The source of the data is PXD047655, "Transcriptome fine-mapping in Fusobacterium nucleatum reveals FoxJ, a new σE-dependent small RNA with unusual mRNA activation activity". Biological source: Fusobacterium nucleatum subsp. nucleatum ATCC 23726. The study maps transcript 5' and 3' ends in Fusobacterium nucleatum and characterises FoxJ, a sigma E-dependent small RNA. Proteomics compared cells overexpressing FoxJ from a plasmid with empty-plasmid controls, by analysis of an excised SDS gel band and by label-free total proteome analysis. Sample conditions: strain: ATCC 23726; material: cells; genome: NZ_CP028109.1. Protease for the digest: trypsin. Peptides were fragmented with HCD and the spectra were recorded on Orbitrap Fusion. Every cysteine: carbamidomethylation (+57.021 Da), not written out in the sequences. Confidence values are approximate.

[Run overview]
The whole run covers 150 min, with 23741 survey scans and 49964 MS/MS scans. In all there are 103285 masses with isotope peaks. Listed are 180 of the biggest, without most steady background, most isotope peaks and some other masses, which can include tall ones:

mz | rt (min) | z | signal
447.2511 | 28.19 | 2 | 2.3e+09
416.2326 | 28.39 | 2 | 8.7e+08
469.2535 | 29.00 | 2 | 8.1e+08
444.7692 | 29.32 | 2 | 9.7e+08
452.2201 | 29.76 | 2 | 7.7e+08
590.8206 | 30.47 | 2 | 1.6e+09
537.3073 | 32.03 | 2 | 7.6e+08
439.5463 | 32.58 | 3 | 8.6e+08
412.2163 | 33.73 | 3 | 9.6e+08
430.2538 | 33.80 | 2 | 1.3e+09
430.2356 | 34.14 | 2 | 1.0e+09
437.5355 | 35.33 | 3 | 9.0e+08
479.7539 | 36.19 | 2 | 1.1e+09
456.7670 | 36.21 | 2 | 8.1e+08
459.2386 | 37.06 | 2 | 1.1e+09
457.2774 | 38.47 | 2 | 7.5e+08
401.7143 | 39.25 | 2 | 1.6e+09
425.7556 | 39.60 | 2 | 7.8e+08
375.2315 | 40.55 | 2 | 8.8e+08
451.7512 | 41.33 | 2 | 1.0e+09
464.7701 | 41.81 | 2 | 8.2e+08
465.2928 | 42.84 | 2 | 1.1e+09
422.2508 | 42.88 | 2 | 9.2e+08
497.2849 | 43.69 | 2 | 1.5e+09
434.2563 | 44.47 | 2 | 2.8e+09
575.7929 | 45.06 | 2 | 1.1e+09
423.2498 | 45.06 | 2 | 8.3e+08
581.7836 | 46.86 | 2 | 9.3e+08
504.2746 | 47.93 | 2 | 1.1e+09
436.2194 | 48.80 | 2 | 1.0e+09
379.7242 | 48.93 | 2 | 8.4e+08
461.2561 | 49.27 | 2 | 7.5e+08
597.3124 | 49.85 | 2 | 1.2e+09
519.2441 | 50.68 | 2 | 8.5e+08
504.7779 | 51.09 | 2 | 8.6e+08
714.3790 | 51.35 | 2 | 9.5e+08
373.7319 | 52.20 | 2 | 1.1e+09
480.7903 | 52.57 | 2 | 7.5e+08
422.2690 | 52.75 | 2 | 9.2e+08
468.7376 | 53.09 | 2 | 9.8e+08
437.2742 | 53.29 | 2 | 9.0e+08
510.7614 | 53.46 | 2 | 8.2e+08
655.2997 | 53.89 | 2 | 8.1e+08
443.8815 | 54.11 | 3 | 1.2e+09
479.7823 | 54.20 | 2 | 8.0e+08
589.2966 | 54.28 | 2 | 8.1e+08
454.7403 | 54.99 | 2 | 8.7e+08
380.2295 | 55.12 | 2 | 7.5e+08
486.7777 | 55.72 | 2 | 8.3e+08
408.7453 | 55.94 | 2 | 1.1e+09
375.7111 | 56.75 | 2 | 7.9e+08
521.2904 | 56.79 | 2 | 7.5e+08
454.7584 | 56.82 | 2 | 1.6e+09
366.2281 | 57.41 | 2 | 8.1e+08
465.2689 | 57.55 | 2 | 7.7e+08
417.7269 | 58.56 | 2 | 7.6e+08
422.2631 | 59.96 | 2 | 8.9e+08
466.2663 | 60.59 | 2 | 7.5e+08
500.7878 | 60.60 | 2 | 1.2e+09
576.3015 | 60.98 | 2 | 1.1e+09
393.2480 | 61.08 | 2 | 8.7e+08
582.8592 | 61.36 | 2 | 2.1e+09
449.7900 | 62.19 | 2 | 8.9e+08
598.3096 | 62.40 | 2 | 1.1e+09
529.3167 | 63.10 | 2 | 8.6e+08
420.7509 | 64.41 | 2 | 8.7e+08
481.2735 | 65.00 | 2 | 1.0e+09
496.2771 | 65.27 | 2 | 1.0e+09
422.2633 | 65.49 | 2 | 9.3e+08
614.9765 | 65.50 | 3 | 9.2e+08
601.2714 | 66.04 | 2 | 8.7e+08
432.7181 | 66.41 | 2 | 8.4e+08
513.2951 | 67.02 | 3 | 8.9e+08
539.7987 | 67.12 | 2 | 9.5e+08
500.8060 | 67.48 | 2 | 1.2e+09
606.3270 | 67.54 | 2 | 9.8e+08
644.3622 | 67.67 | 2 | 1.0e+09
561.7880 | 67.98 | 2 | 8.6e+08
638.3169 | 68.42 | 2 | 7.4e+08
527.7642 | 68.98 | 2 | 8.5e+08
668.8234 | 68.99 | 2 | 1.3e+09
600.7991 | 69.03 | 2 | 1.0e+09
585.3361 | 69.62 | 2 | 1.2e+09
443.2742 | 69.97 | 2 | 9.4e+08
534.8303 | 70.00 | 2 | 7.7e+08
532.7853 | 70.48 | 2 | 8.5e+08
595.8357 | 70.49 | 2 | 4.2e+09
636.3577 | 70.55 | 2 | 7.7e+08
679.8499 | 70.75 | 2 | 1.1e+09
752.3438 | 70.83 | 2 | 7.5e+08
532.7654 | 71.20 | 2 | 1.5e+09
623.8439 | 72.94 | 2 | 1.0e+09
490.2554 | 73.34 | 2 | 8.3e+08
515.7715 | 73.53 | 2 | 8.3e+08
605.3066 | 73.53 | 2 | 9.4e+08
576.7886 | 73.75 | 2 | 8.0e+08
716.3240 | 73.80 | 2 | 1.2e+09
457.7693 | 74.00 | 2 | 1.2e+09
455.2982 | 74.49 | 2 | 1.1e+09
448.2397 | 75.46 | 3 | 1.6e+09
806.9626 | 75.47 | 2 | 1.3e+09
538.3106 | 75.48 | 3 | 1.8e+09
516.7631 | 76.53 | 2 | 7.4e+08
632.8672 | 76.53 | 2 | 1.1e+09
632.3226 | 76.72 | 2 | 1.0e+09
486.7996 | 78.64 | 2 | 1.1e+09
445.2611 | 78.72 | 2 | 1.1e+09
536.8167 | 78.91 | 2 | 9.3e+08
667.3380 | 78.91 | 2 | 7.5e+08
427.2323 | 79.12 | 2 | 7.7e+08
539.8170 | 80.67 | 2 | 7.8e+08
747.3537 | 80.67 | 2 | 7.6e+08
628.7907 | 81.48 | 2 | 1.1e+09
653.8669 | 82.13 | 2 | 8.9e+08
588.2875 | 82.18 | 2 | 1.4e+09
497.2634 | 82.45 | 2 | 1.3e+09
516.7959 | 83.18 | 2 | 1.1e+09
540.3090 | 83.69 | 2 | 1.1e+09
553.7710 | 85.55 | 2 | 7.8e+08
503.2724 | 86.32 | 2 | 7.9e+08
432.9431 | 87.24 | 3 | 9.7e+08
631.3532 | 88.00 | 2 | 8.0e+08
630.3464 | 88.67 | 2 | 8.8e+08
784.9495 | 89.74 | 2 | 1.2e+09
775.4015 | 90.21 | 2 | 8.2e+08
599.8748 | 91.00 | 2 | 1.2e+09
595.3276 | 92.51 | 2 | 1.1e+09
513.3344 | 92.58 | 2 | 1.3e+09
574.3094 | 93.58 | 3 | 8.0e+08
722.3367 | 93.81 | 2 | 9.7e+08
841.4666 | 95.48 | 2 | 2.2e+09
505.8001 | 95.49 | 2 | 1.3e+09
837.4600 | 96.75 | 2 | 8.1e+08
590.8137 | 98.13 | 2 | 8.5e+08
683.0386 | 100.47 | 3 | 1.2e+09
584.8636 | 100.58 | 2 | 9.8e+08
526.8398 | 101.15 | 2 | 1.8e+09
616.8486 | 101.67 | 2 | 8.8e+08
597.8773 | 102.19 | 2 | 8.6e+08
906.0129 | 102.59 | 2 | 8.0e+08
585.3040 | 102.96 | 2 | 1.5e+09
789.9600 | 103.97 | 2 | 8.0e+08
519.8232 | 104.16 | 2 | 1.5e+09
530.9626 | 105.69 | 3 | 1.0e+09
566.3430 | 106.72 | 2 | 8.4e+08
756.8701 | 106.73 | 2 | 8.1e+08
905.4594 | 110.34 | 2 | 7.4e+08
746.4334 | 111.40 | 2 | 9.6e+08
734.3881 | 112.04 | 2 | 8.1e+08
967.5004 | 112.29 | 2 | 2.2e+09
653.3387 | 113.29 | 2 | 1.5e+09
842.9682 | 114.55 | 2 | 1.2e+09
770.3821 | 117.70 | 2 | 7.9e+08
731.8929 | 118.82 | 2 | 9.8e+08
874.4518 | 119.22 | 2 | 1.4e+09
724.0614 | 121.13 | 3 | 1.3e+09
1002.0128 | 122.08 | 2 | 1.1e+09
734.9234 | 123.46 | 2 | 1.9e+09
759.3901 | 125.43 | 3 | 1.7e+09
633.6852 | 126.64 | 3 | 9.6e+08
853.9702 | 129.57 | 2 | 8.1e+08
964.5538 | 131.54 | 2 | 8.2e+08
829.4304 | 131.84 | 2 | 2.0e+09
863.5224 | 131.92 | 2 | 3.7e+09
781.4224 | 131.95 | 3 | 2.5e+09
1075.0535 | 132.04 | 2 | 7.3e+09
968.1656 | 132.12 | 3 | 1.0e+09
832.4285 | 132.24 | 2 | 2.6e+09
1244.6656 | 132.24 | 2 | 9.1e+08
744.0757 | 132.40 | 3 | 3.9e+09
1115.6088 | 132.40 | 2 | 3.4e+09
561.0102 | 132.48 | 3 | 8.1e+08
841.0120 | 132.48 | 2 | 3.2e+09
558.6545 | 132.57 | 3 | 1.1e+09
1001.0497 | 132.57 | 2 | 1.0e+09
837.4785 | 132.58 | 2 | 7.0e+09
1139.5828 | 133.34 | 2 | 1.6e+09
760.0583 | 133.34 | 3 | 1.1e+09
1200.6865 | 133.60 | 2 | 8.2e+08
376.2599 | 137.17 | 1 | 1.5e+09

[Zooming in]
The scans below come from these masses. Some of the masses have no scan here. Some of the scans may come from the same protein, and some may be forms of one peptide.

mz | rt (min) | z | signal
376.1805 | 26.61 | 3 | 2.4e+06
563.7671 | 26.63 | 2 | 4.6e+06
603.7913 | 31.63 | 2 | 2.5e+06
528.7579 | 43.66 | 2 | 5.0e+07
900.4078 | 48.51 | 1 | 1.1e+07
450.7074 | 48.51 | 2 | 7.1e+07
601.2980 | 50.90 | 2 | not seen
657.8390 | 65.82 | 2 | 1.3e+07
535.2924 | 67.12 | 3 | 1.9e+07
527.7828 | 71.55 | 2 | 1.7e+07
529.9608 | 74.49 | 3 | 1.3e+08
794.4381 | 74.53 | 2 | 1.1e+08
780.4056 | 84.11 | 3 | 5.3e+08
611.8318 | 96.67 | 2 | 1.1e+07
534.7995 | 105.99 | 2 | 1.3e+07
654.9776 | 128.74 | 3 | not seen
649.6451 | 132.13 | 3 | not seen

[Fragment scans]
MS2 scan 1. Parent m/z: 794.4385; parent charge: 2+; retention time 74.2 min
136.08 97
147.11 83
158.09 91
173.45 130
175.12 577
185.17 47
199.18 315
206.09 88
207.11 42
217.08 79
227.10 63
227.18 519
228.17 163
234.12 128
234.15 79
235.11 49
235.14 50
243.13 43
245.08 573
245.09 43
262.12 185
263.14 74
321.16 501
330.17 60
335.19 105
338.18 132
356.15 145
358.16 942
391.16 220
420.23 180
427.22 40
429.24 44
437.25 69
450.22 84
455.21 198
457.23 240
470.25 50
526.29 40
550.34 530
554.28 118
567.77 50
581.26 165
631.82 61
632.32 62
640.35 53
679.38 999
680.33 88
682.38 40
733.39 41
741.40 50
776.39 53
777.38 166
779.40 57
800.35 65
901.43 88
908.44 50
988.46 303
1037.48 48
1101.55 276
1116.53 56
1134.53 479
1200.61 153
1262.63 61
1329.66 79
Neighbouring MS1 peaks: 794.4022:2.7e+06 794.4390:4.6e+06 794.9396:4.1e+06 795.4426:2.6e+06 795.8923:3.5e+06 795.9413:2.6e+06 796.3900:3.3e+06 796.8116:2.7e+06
Putative peptide: LLVKPEEVVMDTSK - almost certain, 99%
From: Putative TIGR00366 family protein (atoE, D5RCR9)
Matched peaks: 147.11 -> y1; 234.15 -> y2; 335.19 -> y3; 450.22 -> y4; 581.26 -> y5; 680.33 -> y6; 779.40 -> y7; 908.44 -> y8; 1037.48 -> y9; 1134.53 -> y10; 567.77 -> y10(2+); 1262.63 -> y11; 631.82 -> y11(2+); 227.18 -> b2; 1116.53 -> y10-H2O; 199.18 -> a2; 356.15 -> internal PEE; 358.16 -> internal EEV; 455.21 -> internal PEEV; 457.23 -> internal EEVV; 554.28 -> internal PEEVV; 632.32 -> y11(2+) iso1

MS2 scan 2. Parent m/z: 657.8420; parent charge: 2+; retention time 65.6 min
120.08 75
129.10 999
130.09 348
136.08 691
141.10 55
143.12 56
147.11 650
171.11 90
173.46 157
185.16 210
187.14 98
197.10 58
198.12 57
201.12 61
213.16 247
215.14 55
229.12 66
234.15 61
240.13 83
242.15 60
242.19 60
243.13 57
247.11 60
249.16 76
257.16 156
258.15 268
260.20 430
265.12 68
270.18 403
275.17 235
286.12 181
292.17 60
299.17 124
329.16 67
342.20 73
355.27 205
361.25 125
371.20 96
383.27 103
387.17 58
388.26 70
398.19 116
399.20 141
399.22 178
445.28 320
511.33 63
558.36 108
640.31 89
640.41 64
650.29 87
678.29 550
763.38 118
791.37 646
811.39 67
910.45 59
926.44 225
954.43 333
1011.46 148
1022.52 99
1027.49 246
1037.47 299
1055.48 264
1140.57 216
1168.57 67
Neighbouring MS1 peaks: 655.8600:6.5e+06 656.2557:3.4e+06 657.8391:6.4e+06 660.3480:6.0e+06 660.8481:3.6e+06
Putative peptide: GRDYGELYTLK - almost certain, 99%
From: Putative cob(I)yrinic acid a,c-diamide adenosyltransferase (cobO, D5RFR4)
Matched peaks: 147.11 -> y1; 260.20 -> y2; 361.25 -> y3; 329.16 -> b3; 678.29 -> b6; 791.37 -> b7; 954.43 -> b8; 1055.48 -> b9; 1168.57 -> b10; 129.10 -> y1-H2O; 130.09 -> y1-NH3; 242.19 -> y2-H2O; 197.10 -> b2-NH3; 1037.47 -> b9-H2O; 650.29 -> a6; 763.38 -> a7; 926.44 -> a8; 1027.49 -> a9; 1140.57 -> a10; 136.08 -> imm(Y)

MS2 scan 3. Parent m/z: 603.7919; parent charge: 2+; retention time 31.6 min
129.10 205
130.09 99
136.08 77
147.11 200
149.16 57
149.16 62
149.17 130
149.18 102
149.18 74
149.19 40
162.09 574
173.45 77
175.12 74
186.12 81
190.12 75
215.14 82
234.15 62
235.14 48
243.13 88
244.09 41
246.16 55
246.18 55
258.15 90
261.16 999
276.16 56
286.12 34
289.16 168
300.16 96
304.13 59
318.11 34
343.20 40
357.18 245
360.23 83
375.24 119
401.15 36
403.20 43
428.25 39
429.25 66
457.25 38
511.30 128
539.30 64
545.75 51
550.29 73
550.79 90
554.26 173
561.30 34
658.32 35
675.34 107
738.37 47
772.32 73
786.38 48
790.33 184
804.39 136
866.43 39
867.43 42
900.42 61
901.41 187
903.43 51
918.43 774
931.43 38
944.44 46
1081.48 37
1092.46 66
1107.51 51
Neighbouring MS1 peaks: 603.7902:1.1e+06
Putative peptide: none found

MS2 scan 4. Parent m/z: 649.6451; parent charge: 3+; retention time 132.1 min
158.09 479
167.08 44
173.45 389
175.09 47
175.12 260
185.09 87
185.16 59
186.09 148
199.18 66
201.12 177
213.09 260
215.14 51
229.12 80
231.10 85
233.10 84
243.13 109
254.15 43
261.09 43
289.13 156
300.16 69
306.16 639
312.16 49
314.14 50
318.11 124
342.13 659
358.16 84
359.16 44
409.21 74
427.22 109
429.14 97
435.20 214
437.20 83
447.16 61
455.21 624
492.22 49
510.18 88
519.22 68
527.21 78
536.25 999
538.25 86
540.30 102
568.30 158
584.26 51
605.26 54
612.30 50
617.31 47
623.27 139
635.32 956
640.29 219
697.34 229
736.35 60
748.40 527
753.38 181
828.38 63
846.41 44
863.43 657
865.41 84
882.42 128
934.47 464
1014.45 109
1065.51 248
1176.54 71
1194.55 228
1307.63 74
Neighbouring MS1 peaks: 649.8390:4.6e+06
Putative peptide: NAPDELIEMADLVTEMR - almost certain, 99%
From: Putative cob(I)yrinic acid a,c-diamide adenosyltransferase (cobO, D5RFR4)
Matched peaks: 175.12 -> y1; 306.16 -> y2; 435.20 -> y3; 536.25 -> y4; 635.32 -> y5; 748.40 -> y6; 863.43 -> y7; 934.47 -> y8; 1065.51 -> y9; 1194.55 -> y10; 1307.63 -> y11; 186.09 -> b2; 527.21 -> b5; 640.29 -> b6; 753.38 -> b7; 882.42 -> b8; 289.13 -> y2-NH3; 519.22 -> y4-NH3; 617.31 -> y5-H2O; 846.41 -> y7-NH3; 1176.54 -> y10-H2O; 510.18 -> b5-NH3; 623.27 -> b6-NH3; 736.35 -> b7-NH3; 158.09 -> a2; 612.30 -> a6; 185.09 -> internal PD-CO; 201.12 -> internal VT; 213.09 -> internal PD; 215.14 -> internal EL-CO; 229.12 -> internal DL; 231.10 -> internal TE; 233.10 -> internal EM-CO; 243.13 -> internal EL; 261.09 -> internal EM; 300.16 -> internal ADL; 318.11 -> internal MAD; 342.13 -> internal PDE; 358.16 -> internal DEL; 447.16 -> internal EMAD; 455.21 -> internal PDEL; 568.30 -> internal PDELI; 697.34 -> internal PDELIE

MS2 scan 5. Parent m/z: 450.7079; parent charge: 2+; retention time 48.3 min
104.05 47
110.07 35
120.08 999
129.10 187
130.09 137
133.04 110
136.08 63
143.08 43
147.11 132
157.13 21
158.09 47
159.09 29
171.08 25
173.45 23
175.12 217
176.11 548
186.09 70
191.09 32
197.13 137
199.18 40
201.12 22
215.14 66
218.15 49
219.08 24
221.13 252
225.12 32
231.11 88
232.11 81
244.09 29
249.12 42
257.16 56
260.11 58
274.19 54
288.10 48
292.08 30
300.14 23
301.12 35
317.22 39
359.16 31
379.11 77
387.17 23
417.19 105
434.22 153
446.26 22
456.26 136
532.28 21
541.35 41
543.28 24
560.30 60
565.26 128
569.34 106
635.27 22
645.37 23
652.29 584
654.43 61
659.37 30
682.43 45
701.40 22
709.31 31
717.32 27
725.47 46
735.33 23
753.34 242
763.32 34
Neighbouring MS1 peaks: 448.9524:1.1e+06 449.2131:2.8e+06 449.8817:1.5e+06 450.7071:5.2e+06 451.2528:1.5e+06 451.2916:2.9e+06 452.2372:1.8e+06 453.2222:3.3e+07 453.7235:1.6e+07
Putative peptide: FTSMCVR - almost certain, 99%
From: Putative TIGR00366 family protein (atoE, D5RCR9)
Matched peaks: 175.12 -> y1; 274.19 -> y2; 434.22 -> y3; 565.26 -> y4; 652.29 -> y5; 753.34 -> y6; 249.12 -> b2; 158.09 -> y1-NH3; 257.16 -> y2-NH3; 417.19 -> y3-NH3; 635.27 -> y5-NH3; 735.33 -> y6-H2O; 231.11 -> b2-H2O; 221.13 -> a2; 191.09 -> internal SM-CO; 219.08 -> internal SM; 232.11 -> internal CV-CO; 260.11 -> internal CV; 292.08 -> internal MC; 379.11 -> internal SMC; 104.05 -> imm(M); 120.08 -> imm(F); 133.04 -> imm(C(cam))
Further peaks fit a co-eluting peptide: ELVNEGLK (2+, m/z 451.25): 147.11 -> y1; 317.22 -> y3; 446.26 -> y4; 560.30 -> y5; 659.37 -> y6

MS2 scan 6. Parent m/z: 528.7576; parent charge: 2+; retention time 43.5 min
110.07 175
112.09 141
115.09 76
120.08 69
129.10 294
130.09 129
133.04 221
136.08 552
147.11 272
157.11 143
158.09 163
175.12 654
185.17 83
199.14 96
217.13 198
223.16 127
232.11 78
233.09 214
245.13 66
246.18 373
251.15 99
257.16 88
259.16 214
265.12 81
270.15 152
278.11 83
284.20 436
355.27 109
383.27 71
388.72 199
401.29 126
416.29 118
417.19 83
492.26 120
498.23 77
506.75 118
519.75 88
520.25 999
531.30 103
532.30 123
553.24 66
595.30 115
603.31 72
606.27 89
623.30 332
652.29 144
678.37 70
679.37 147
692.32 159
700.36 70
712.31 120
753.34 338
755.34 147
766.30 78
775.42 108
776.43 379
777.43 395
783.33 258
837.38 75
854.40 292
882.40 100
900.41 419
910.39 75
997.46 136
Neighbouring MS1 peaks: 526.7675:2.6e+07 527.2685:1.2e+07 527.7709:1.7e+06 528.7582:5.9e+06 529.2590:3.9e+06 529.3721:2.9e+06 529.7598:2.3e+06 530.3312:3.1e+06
Relative to scan 5, the neutral mass is about 156.10 Da heavier. The peaks in common include that scan's y1, y5 and y6.
Putative peptide: RFTSMCVR - almost certain, 99%
From: Putative TIGR00366 family protein (atoE, D5RCR9)
Matched peaks: 175.12 -> y1; 652.29 -> y5; 753.34 -> y6; 900.41 -> y7; 492.26 -> b4; 623.30 -> b5; 783.33 -> b6; 882.40 -> b7; 157.11 -> y1-H2O; 158.09 -> y1-NH3; 257.16 -> y2-NH3; 417.19 -> y3-NH3; 606.27 -> b5-NH3; 766.30 -> b6-NH3; 595.30 -> a5; 755.34 -> a6; 854.40 -> a7; 519.75 -> p-H2O(2+); 520.25 -> p-NH3(2+); 112.09 -> imm(R-NH3); 120.08 -> imm(F); 133.04 -> imm(C(cam))

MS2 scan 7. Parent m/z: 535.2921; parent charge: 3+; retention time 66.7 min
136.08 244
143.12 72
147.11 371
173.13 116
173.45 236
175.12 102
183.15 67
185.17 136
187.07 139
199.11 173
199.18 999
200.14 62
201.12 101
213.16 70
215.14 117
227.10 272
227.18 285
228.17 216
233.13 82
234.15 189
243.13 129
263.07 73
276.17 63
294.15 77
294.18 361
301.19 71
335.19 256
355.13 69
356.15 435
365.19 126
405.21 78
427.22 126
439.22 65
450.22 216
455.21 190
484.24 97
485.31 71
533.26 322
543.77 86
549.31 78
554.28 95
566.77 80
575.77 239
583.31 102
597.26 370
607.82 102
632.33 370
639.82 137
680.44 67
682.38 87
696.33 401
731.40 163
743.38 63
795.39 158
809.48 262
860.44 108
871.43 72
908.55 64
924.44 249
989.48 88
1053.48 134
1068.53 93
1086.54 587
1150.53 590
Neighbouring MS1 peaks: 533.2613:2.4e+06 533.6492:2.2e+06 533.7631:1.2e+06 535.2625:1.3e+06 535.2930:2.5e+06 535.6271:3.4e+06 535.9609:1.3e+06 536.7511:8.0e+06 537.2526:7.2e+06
Against scan 1, this peptide measures about 15.99 Da heavier. Recurring here: that scan's b2, y1, y2, y3 and y4. Moved by the same mass: that scan's y5 to 597.26, y6 to 696.33, y7 to 795.39, y8 to 924.44, y9 to 1053.48.
Putative peptide: LLVKPEEVVM(+15.99)DTSK - almost certain, 99%
From: Putative TIGR00366 family protein (atoE, D5RCR9)
Matched peaks: 147.11 -> y1; 234.15 -> y2; 335.19 -> y3; 450.22 -> y4; 597.26 -> y5; 696.33 -> y6; 795.39 -> y7; 924.44 -> y8; 1053.48 -> y9; 1150.53 -> y10; 575.77 -> y10(2+); 639.82 -> y11(2+); 227.18 -> b2; 680.44 -> b6; 809.48 -> b7; 908.55 -> b8; 533.26 -> y5-CH4SO; 632.33 -> y6-CH4SO; 731.40 -> y7-CH4SO; 860.44 -> y8-CH4SO; 989.48 -> y9-CH4SO; 1086.54 -> y10-CH4SO; 543.77 -> y10-CH4SO(2+); 566.77 -> y10-H2O(2+); 607.82 -> y11-CH4SO(2+); 199.18 -> a2; 185.17 -> internal LV-CO; 199.11 -> internal PE-CO; 213.16 -> internal LV; 227.10 -> internal PE; 228.17 -> internal VK; 263.07 -> internal M(+15.99)D; 356.15 -> internal PEE; 455.21 -> internal PEEV; 484.24 -> internal KPEE; 554.28 -> internal PEEVV

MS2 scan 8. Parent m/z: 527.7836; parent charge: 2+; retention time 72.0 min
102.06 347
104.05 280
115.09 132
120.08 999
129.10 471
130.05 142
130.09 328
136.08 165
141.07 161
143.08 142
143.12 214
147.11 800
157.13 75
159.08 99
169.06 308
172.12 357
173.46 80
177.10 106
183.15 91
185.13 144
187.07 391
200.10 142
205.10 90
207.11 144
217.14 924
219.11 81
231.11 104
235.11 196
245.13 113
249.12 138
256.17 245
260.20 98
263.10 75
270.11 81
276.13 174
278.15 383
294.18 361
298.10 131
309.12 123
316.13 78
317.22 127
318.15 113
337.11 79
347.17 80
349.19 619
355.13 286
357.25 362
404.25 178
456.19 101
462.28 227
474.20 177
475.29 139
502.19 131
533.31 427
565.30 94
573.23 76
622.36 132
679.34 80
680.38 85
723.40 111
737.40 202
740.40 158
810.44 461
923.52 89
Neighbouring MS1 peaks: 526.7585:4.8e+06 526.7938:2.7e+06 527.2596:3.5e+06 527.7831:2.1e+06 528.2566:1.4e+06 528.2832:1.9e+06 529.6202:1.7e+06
Putative peptide: MLSTFASGIK - almost certain, 99%
From: Putative TIGR00366 family protein (atoE, D5RCR9)
Matched peaks: 147.11 -> y1; 260.20 -> y2; 317.22 -> y3; 404.25 -> y4; 475.29 -> y5; 622.36 -> y6; 723.40 -> y7; 810.44 -> y8; 923.52 -> y9; 245.13 -> b2; 129.10 -> y1-H2O; 130.09 -> y1-NH3; 217.14 -> a2; 104.05 -> imm(M); 120.08 -> imm(F)

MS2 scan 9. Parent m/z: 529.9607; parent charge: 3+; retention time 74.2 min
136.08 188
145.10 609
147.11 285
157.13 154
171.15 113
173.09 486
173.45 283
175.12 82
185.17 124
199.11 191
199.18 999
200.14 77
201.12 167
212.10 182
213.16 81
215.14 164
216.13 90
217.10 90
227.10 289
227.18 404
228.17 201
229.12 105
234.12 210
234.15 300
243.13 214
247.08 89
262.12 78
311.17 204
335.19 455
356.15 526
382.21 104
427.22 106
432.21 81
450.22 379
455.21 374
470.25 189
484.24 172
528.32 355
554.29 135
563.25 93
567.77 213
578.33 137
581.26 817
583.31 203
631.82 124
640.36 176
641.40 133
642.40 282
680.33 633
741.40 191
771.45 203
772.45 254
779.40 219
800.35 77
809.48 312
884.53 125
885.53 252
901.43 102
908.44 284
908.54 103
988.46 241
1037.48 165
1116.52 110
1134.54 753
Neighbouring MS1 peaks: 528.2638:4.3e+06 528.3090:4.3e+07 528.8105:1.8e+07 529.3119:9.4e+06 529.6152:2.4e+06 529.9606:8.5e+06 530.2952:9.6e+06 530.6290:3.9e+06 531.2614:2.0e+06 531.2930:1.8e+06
The same neutral mass as scan 1, at another charge and at about the same time. Recurring here: that scan's y5, y6, y7, y8, y9, y10, y10(2+) and y11(2+).
Putative peptide: LLVKPEEVVMDTSK - almost certain, 99%
From: Putative TIGR00366 family protein (atoE, D5RCR9)
Matched peaks: 147.11 -> y1; 234.15 -> y2; 335.19 -> y3; 450.22 -> y4; 581.26 -> y5; 680.33 -> y6; 779.40 -> y7; 908.44 -> y8; 1037.48 -> y9; 1134.54 -> y10; 567.77 -> y10(2+); 631.82 -> y11(2+); 227.18 -> b2; 809.48 -> b7; 908.54 -> b8; 216.13 -> y2-H2O; 432.21 -> y4-H2O; 217.10 -> y4-NH3(2+); 563.25 -> y5-H2O; 1116.52 -> y10-H2O; 199.18 -> a2; 185.17 -> internal LV-CO; 199.11 -> internal PE-CO; 201.12 -> internal EV-CO; 213.16 -> internal LV; 227.10 -> internal PE; 228.17 -> internal VK; 229.12 -> internal EV; 247.08 -> internal MD; 356.15 -> internal PEE; 455.21 -> internal PEEV; 484.24 -> internal KPEE; 554.29 -> internal PEEVV

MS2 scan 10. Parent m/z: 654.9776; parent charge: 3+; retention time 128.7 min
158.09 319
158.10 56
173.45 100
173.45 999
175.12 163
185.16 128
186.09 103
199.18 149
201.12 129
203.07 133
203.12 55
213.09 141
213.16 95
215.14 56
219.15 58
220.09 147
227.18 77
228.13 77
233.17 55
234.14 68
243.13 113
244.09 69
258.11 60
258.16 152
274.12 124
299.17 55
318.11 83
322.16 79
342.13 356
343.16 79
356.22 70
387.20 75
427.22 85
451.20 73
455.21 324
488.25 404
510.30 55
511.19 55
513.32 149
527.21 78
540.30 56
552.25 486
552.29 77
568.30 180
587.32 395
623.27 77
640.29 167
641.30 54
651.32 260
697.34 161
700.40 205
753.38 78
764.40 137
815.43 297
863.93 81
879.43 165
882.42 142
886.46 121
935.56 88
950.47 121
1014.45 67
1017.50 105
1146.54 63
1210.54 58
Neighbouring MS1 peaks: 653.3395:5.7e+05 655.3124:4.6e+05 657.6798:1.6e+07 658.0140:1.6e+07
Compared with scan 4, this peptide measures about 16.00 Da heavier. Shared peaks include scan 4's b2, b5, b6, b7, b8 and y1. Shifted by that mass: that scan's y2 to 322.16, y3 to 451.20, y4 to 552.25, y5 to 651.32, y6 to 764.40.
Putative peptide: NAPDELIEMADLVTEM(+15.99)R - almost certain, 99%
From: Putative cob(I)yrinic acid a,c-diamide adenosyltransferase (cobO, D5RFR4)
Matched peaks: 175.12 -> y1; 322.16 -> y2; 451.20 -> y3; 552.25 -> y4; 651.32 -> y5; 764.40 -> y6; 879.43 -> y7; 950.47 -> y8; 1210.54 -> y10; 186.09 -> b2; 527.21 -> b5; 640.29 -> b6; 753.38 -> b7; 882.42 -> b8; 258.16 -> y2-CH4SO; 387.20 -> y3-CH4SO; 488.25 -> y4-CH4SO; 587.32 -> y5-CH4SO; 700.40 -> y6-CH4SO; 815.43 -> y7-CH4SO; 886.46 -> y8-CH4SO; 1017.50 -> y9-CH4SO; 1146.54 -> y10-CH4SO; 623.27 -> b6-NH3; 158.09 -> a2; 318.11 -> internal MAD; 342.13 -> internal PDE; 356.22 -> internal ELI; 455.21 -> internal PDEL; 568.30 -> internal PDELI; 697.34 -> internal PDELIE

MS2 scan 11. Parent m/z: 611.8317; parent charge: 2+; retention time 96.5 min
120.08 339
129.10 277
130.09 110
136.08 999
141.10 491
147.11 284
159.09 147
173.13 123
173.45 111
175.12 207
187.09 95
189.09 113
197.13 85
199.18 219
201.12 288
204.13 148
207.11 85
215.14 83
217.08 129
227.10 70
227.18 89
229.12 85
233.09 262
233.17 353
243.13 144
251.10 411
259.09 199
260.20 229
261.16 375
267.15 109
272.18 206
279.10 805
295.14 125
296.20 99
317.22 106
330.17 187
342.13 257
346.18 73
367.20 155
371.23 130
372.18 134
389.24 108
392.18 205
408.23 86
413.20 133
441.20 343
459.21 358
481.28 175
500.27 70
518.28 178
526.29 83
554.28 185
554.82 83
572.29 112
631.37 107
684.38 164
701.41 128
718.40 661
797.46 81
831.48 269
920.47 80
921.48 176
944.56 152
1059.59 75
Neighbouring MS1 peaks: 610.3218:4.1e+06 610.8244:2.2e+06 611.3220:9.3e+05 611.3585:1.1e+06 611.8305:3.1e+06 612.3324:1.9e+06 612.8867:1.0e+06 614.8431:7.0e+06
Putative peptide: YDLISIEEIK - almost certain, 99%
From: Putative cob(I)yrinic acid a,c-diamide adenosyltransferase (cobO, D5RFR4)
Matched peaks: 147.11 -> y1; 260.20 -> y2; 389.24 -> y3; 518.28 -> y4; 631.37 -> y5; 718.40 -> y6; 831.48 -> y7; 1059.59 -> y9; 279.10 -> b2; 392.18 -> b3; 129.10 -> y1-H2O; 130.09 -> y1-NH3; 371.23 -> y3-H2O; 500.27 -> y4-H2O; 251.10 -> a2; 330.17 -> internal SIE; 372.18 -> internal IEE; 459.21 -> internal SIEE; 136.08 -> imm(Y)

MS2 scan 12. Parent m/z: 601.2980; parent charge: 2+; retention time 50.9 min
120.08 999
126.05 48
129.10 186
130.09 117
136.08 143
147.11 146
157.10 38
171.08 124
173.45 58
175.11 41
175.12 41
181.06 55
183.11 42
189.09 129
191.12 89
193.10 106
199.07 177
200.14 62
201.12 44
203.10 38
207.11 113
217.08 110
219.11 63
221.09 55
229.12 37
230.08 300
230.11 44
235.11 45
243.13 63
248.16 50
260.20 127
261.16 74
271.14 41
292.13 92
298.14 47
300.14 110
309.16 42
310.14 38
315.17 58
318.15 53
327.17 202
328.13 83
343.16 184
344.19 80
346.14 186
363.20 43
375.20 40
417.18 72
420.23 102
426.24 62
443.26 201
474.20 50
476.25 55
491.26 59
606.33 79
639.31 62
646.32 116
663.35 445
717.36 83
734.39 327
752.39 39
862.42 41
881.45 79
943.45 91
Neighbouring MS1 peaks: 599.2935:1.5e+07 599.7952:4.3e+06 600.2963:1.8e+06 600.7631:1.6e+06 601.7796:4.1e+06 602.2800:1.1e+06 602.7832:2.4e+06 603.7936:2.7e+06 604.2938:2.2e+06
Putative peptide: GYTQIYTGNGK - almost certain, 98%
From: Putative cob(I)yrinic acid a,c-diamide adenosyltransferase (cobO, D5RFR4)
Matched peaks: 147.11 -> y1; 375.20 -> y4; 476.25 -> y5; 639.31 -> y6; 752.39 -> y7; 221.09 -> b2; 129.10 -> y1-H2O; 130.09 -> y1-NH3; 230.11 -> y5-NH3(2+); 734.39 -> y7-H2O; 193.10 -> a2; 136.08 -> imm(Y)

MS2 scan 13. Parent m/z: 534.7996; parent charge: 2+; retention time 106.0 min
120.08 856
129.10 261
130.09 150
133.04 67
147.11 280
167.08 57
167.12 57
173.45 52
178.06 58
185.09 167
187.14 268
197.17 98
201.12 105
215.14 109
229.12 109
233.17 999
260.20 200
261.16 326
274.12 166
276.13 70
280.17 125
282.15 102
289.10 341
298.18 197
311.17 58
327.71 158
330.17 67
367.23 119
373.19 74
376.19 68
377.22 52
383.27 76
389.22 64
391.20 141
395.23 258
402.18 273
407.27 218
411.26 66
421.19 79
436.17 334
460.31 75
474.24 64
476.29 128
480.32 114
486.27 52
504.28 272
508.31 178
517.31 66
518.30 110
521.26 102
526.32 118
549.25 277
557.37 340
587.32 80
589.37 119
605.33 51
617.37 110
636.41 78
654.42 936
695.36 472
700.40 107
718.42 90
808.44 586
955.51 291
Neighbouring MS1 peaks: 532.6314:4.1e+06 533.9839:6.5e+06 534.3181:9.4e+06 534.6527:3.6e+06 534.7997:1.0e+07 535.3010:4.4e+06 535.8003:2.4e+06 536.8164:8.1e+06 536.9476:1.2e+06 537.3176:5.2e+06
Putative peptide: IFLCQFLK - highly likely, 90%
From: Putative cob(I)yrinic acid a,c-diamide adenosyltransferase (cobO, D5RFR4)
Matched peaks: 147.11 -> y1; 260.20 -> y2; 407.27 -> y3; 695.36 -> y5; 808.44 -> y6; 955.51 -> y7; 261.16 -> b2; 129.10 -> y1-H2O; 130.09 -> y1-NH3; 517.31 -> y4-H2O; 518.30 -> y4-NH3; 233.17 -> a2; 389.22 -> internal QFL; 402.18 -> internal LCQ; 421.19 -> internal FLC; 436.17 -> internal CQF; 549.25 -> internal FLCQ; 120.08 -> imm(F); 133.04 -> imm(C(cam))
Further peaks fit a co-eluting peptide: KFDIITLDPPSLIK (3+, m/z 533.98): 391.20 -> b3; 460.31 -> y4; 504.28 -> b4; 557.37 -> y5; 617.37 -> b5; 654.42 -> y6; 718.42 -> b6

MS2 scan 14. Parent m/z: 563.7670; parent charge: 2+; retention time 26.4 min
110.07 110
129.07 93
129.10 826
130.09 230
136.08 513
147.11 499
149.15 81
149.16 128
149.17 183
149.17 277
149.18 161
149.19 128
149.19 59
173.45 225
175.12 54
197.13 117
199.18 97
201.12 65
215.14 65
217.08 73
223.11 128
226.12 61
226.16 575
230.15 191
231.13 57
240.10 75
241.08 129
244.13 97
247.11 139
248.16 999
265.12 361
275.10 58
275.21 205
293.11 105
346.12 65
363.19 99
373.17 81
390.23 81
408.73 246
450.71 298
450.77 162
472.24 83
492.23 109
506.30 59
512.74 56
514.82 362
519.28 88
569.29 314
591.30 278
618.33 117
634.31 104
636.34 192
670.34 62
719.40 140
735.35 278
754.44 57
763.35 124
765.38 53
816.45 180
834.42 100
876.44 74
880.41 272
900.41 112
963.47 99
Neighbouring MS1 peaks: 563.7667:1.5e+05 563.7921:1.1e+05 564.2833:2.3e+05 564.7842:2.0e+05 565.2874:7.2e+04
Putative peptide: EYVTDEDKK - almost certain, 99%
From: Putative cob(I)yrinic acid a,c-diamide adenosyltransferase (cobO, D5RFR4)
Matched peaks: 147.11 -> y1; 275.21 -> y2; 390.23 -> y3; 519.28 -> y4; 634.31 -> y5; 735.35 -> y6; 834.42 -> y7; 293.11 -> b2; 129.10 -> y1-H2O; 130.09 -> y1-NH3; 275.10 -> b2-H2O; 265.12 -> a2; 346.12 -> internal TDE; 373.17 -> internal EDK; 136.08 -> imm(Y)

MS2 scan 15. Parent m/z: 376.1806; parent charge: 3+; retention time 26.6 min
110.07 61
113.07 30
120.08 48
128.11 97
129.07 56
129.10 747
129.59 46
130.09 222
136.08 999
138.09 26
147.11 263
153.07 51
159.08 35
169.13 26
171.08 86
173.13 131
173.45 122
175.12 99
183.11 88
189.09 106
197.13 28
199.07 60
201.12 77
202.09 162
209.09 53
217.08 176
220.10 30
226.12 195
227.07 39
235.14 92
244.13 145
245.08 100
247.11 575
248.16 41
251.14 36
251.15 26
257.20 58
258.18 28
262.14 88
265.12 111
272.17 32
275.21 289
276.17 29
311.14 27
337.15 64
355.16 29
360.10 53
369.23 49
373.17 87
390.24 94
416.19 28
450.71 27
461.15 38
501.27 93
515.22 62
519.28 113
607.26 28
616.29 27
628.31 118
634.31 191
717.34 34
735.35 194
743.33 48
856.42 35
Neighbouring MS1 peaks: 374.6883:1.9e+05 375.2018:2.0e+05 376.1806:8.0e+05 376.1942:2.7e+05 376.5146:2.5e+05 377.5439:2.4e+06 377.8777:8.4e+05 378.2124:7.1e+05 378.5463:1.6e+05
Same neutral mass as scan 14, at another charge and at about the same time. Shared peaks include that scan's y1, y2, y3, y4, y5 and y6.
Putative peptide: EYVTDEDKK - almost certain, 99%
From: Putative cob(I)yrinic acid a,c-diamide adenosyltransferase (cobO, D5RFR4)
Matched peaks: 147.11 -> y1; 275.21 -> y2; 390.24 -> y3; 519.28 -> y4; 634.31 -> y5; 735.35 -> y6; 129.10 -> y1-H2O; 130.09 -> y1-NH3; 257.20 -> y2-H2O; 258.18 -> y2-NH3; 129.59 -> y2-NH3(2+); 501.27 -> y4-H2O; 251.14 -> y4-H2O(2+); 616.29 -> y5-H2O; 717.34 -> y6-H2O; 265.12 -> a2; 355.16 -> internal EDK-H2O; 360.10 -> internal DED; 373.17 -> internal EDK; 461.15 -> internal TDED; 136.08 -> imm(Y)

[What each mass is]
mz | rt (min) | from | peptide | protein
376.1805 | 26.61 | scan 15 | EYVTDEDKK | cobO
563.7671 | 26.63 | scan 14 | EYVTDEDKK | cobO
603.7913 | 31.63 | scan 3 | not assigned | -
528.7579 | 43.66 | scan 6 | RFTSMCVR | atoE
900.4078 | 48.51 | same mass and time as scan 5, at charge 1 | FTSMCVR | atoE
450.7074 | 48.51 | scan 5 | FTSMCVR | atoE
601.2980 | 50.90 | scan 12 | GYTQIYTGNGK | cobO
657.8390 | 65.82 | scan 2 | GRDYGELYTLK | cobO
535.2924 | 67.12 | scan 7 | LLVKPEEVVM(+15.99)DTSK | atoE
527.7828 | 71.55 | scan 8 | MLSTFASGIK | atoE
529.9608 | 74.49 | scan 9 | LLVKPEEVVMDTSK | atoE
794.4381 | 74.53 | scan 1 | LLVKPEEVVMDTSK | atoE
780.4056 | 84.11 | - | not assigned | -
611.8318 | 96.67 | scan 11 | YDLISIEEIK | cobO
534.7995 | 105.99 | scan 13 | IFLCQFLK | cobO
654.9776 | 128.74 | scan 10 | NAPDELIEMADLVTEM(+15.99)R | cobO
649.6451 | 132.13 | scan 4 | NAPDELIEMADLVTEMR | cobO

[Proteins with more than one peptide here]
- Scans 1, 5, 6, 7, 8 and 9: 4 peptides of Putative TIGR00366 family protein (atoE, D5RCR9). These scans cover residues 13-20, 92-101 and 233-246 of its 458 residues.
- Scans 2, 4, 10, 11, 12, 13, 14 and 15: 6 peptides of Putative cob(I)yrinic acid a,c-diamide adenosyltransferase (cobO, D5RFR4). These scans cover residues 4-14, 34-52, 72-80, 112-121 and 139-155 of its 173 residues.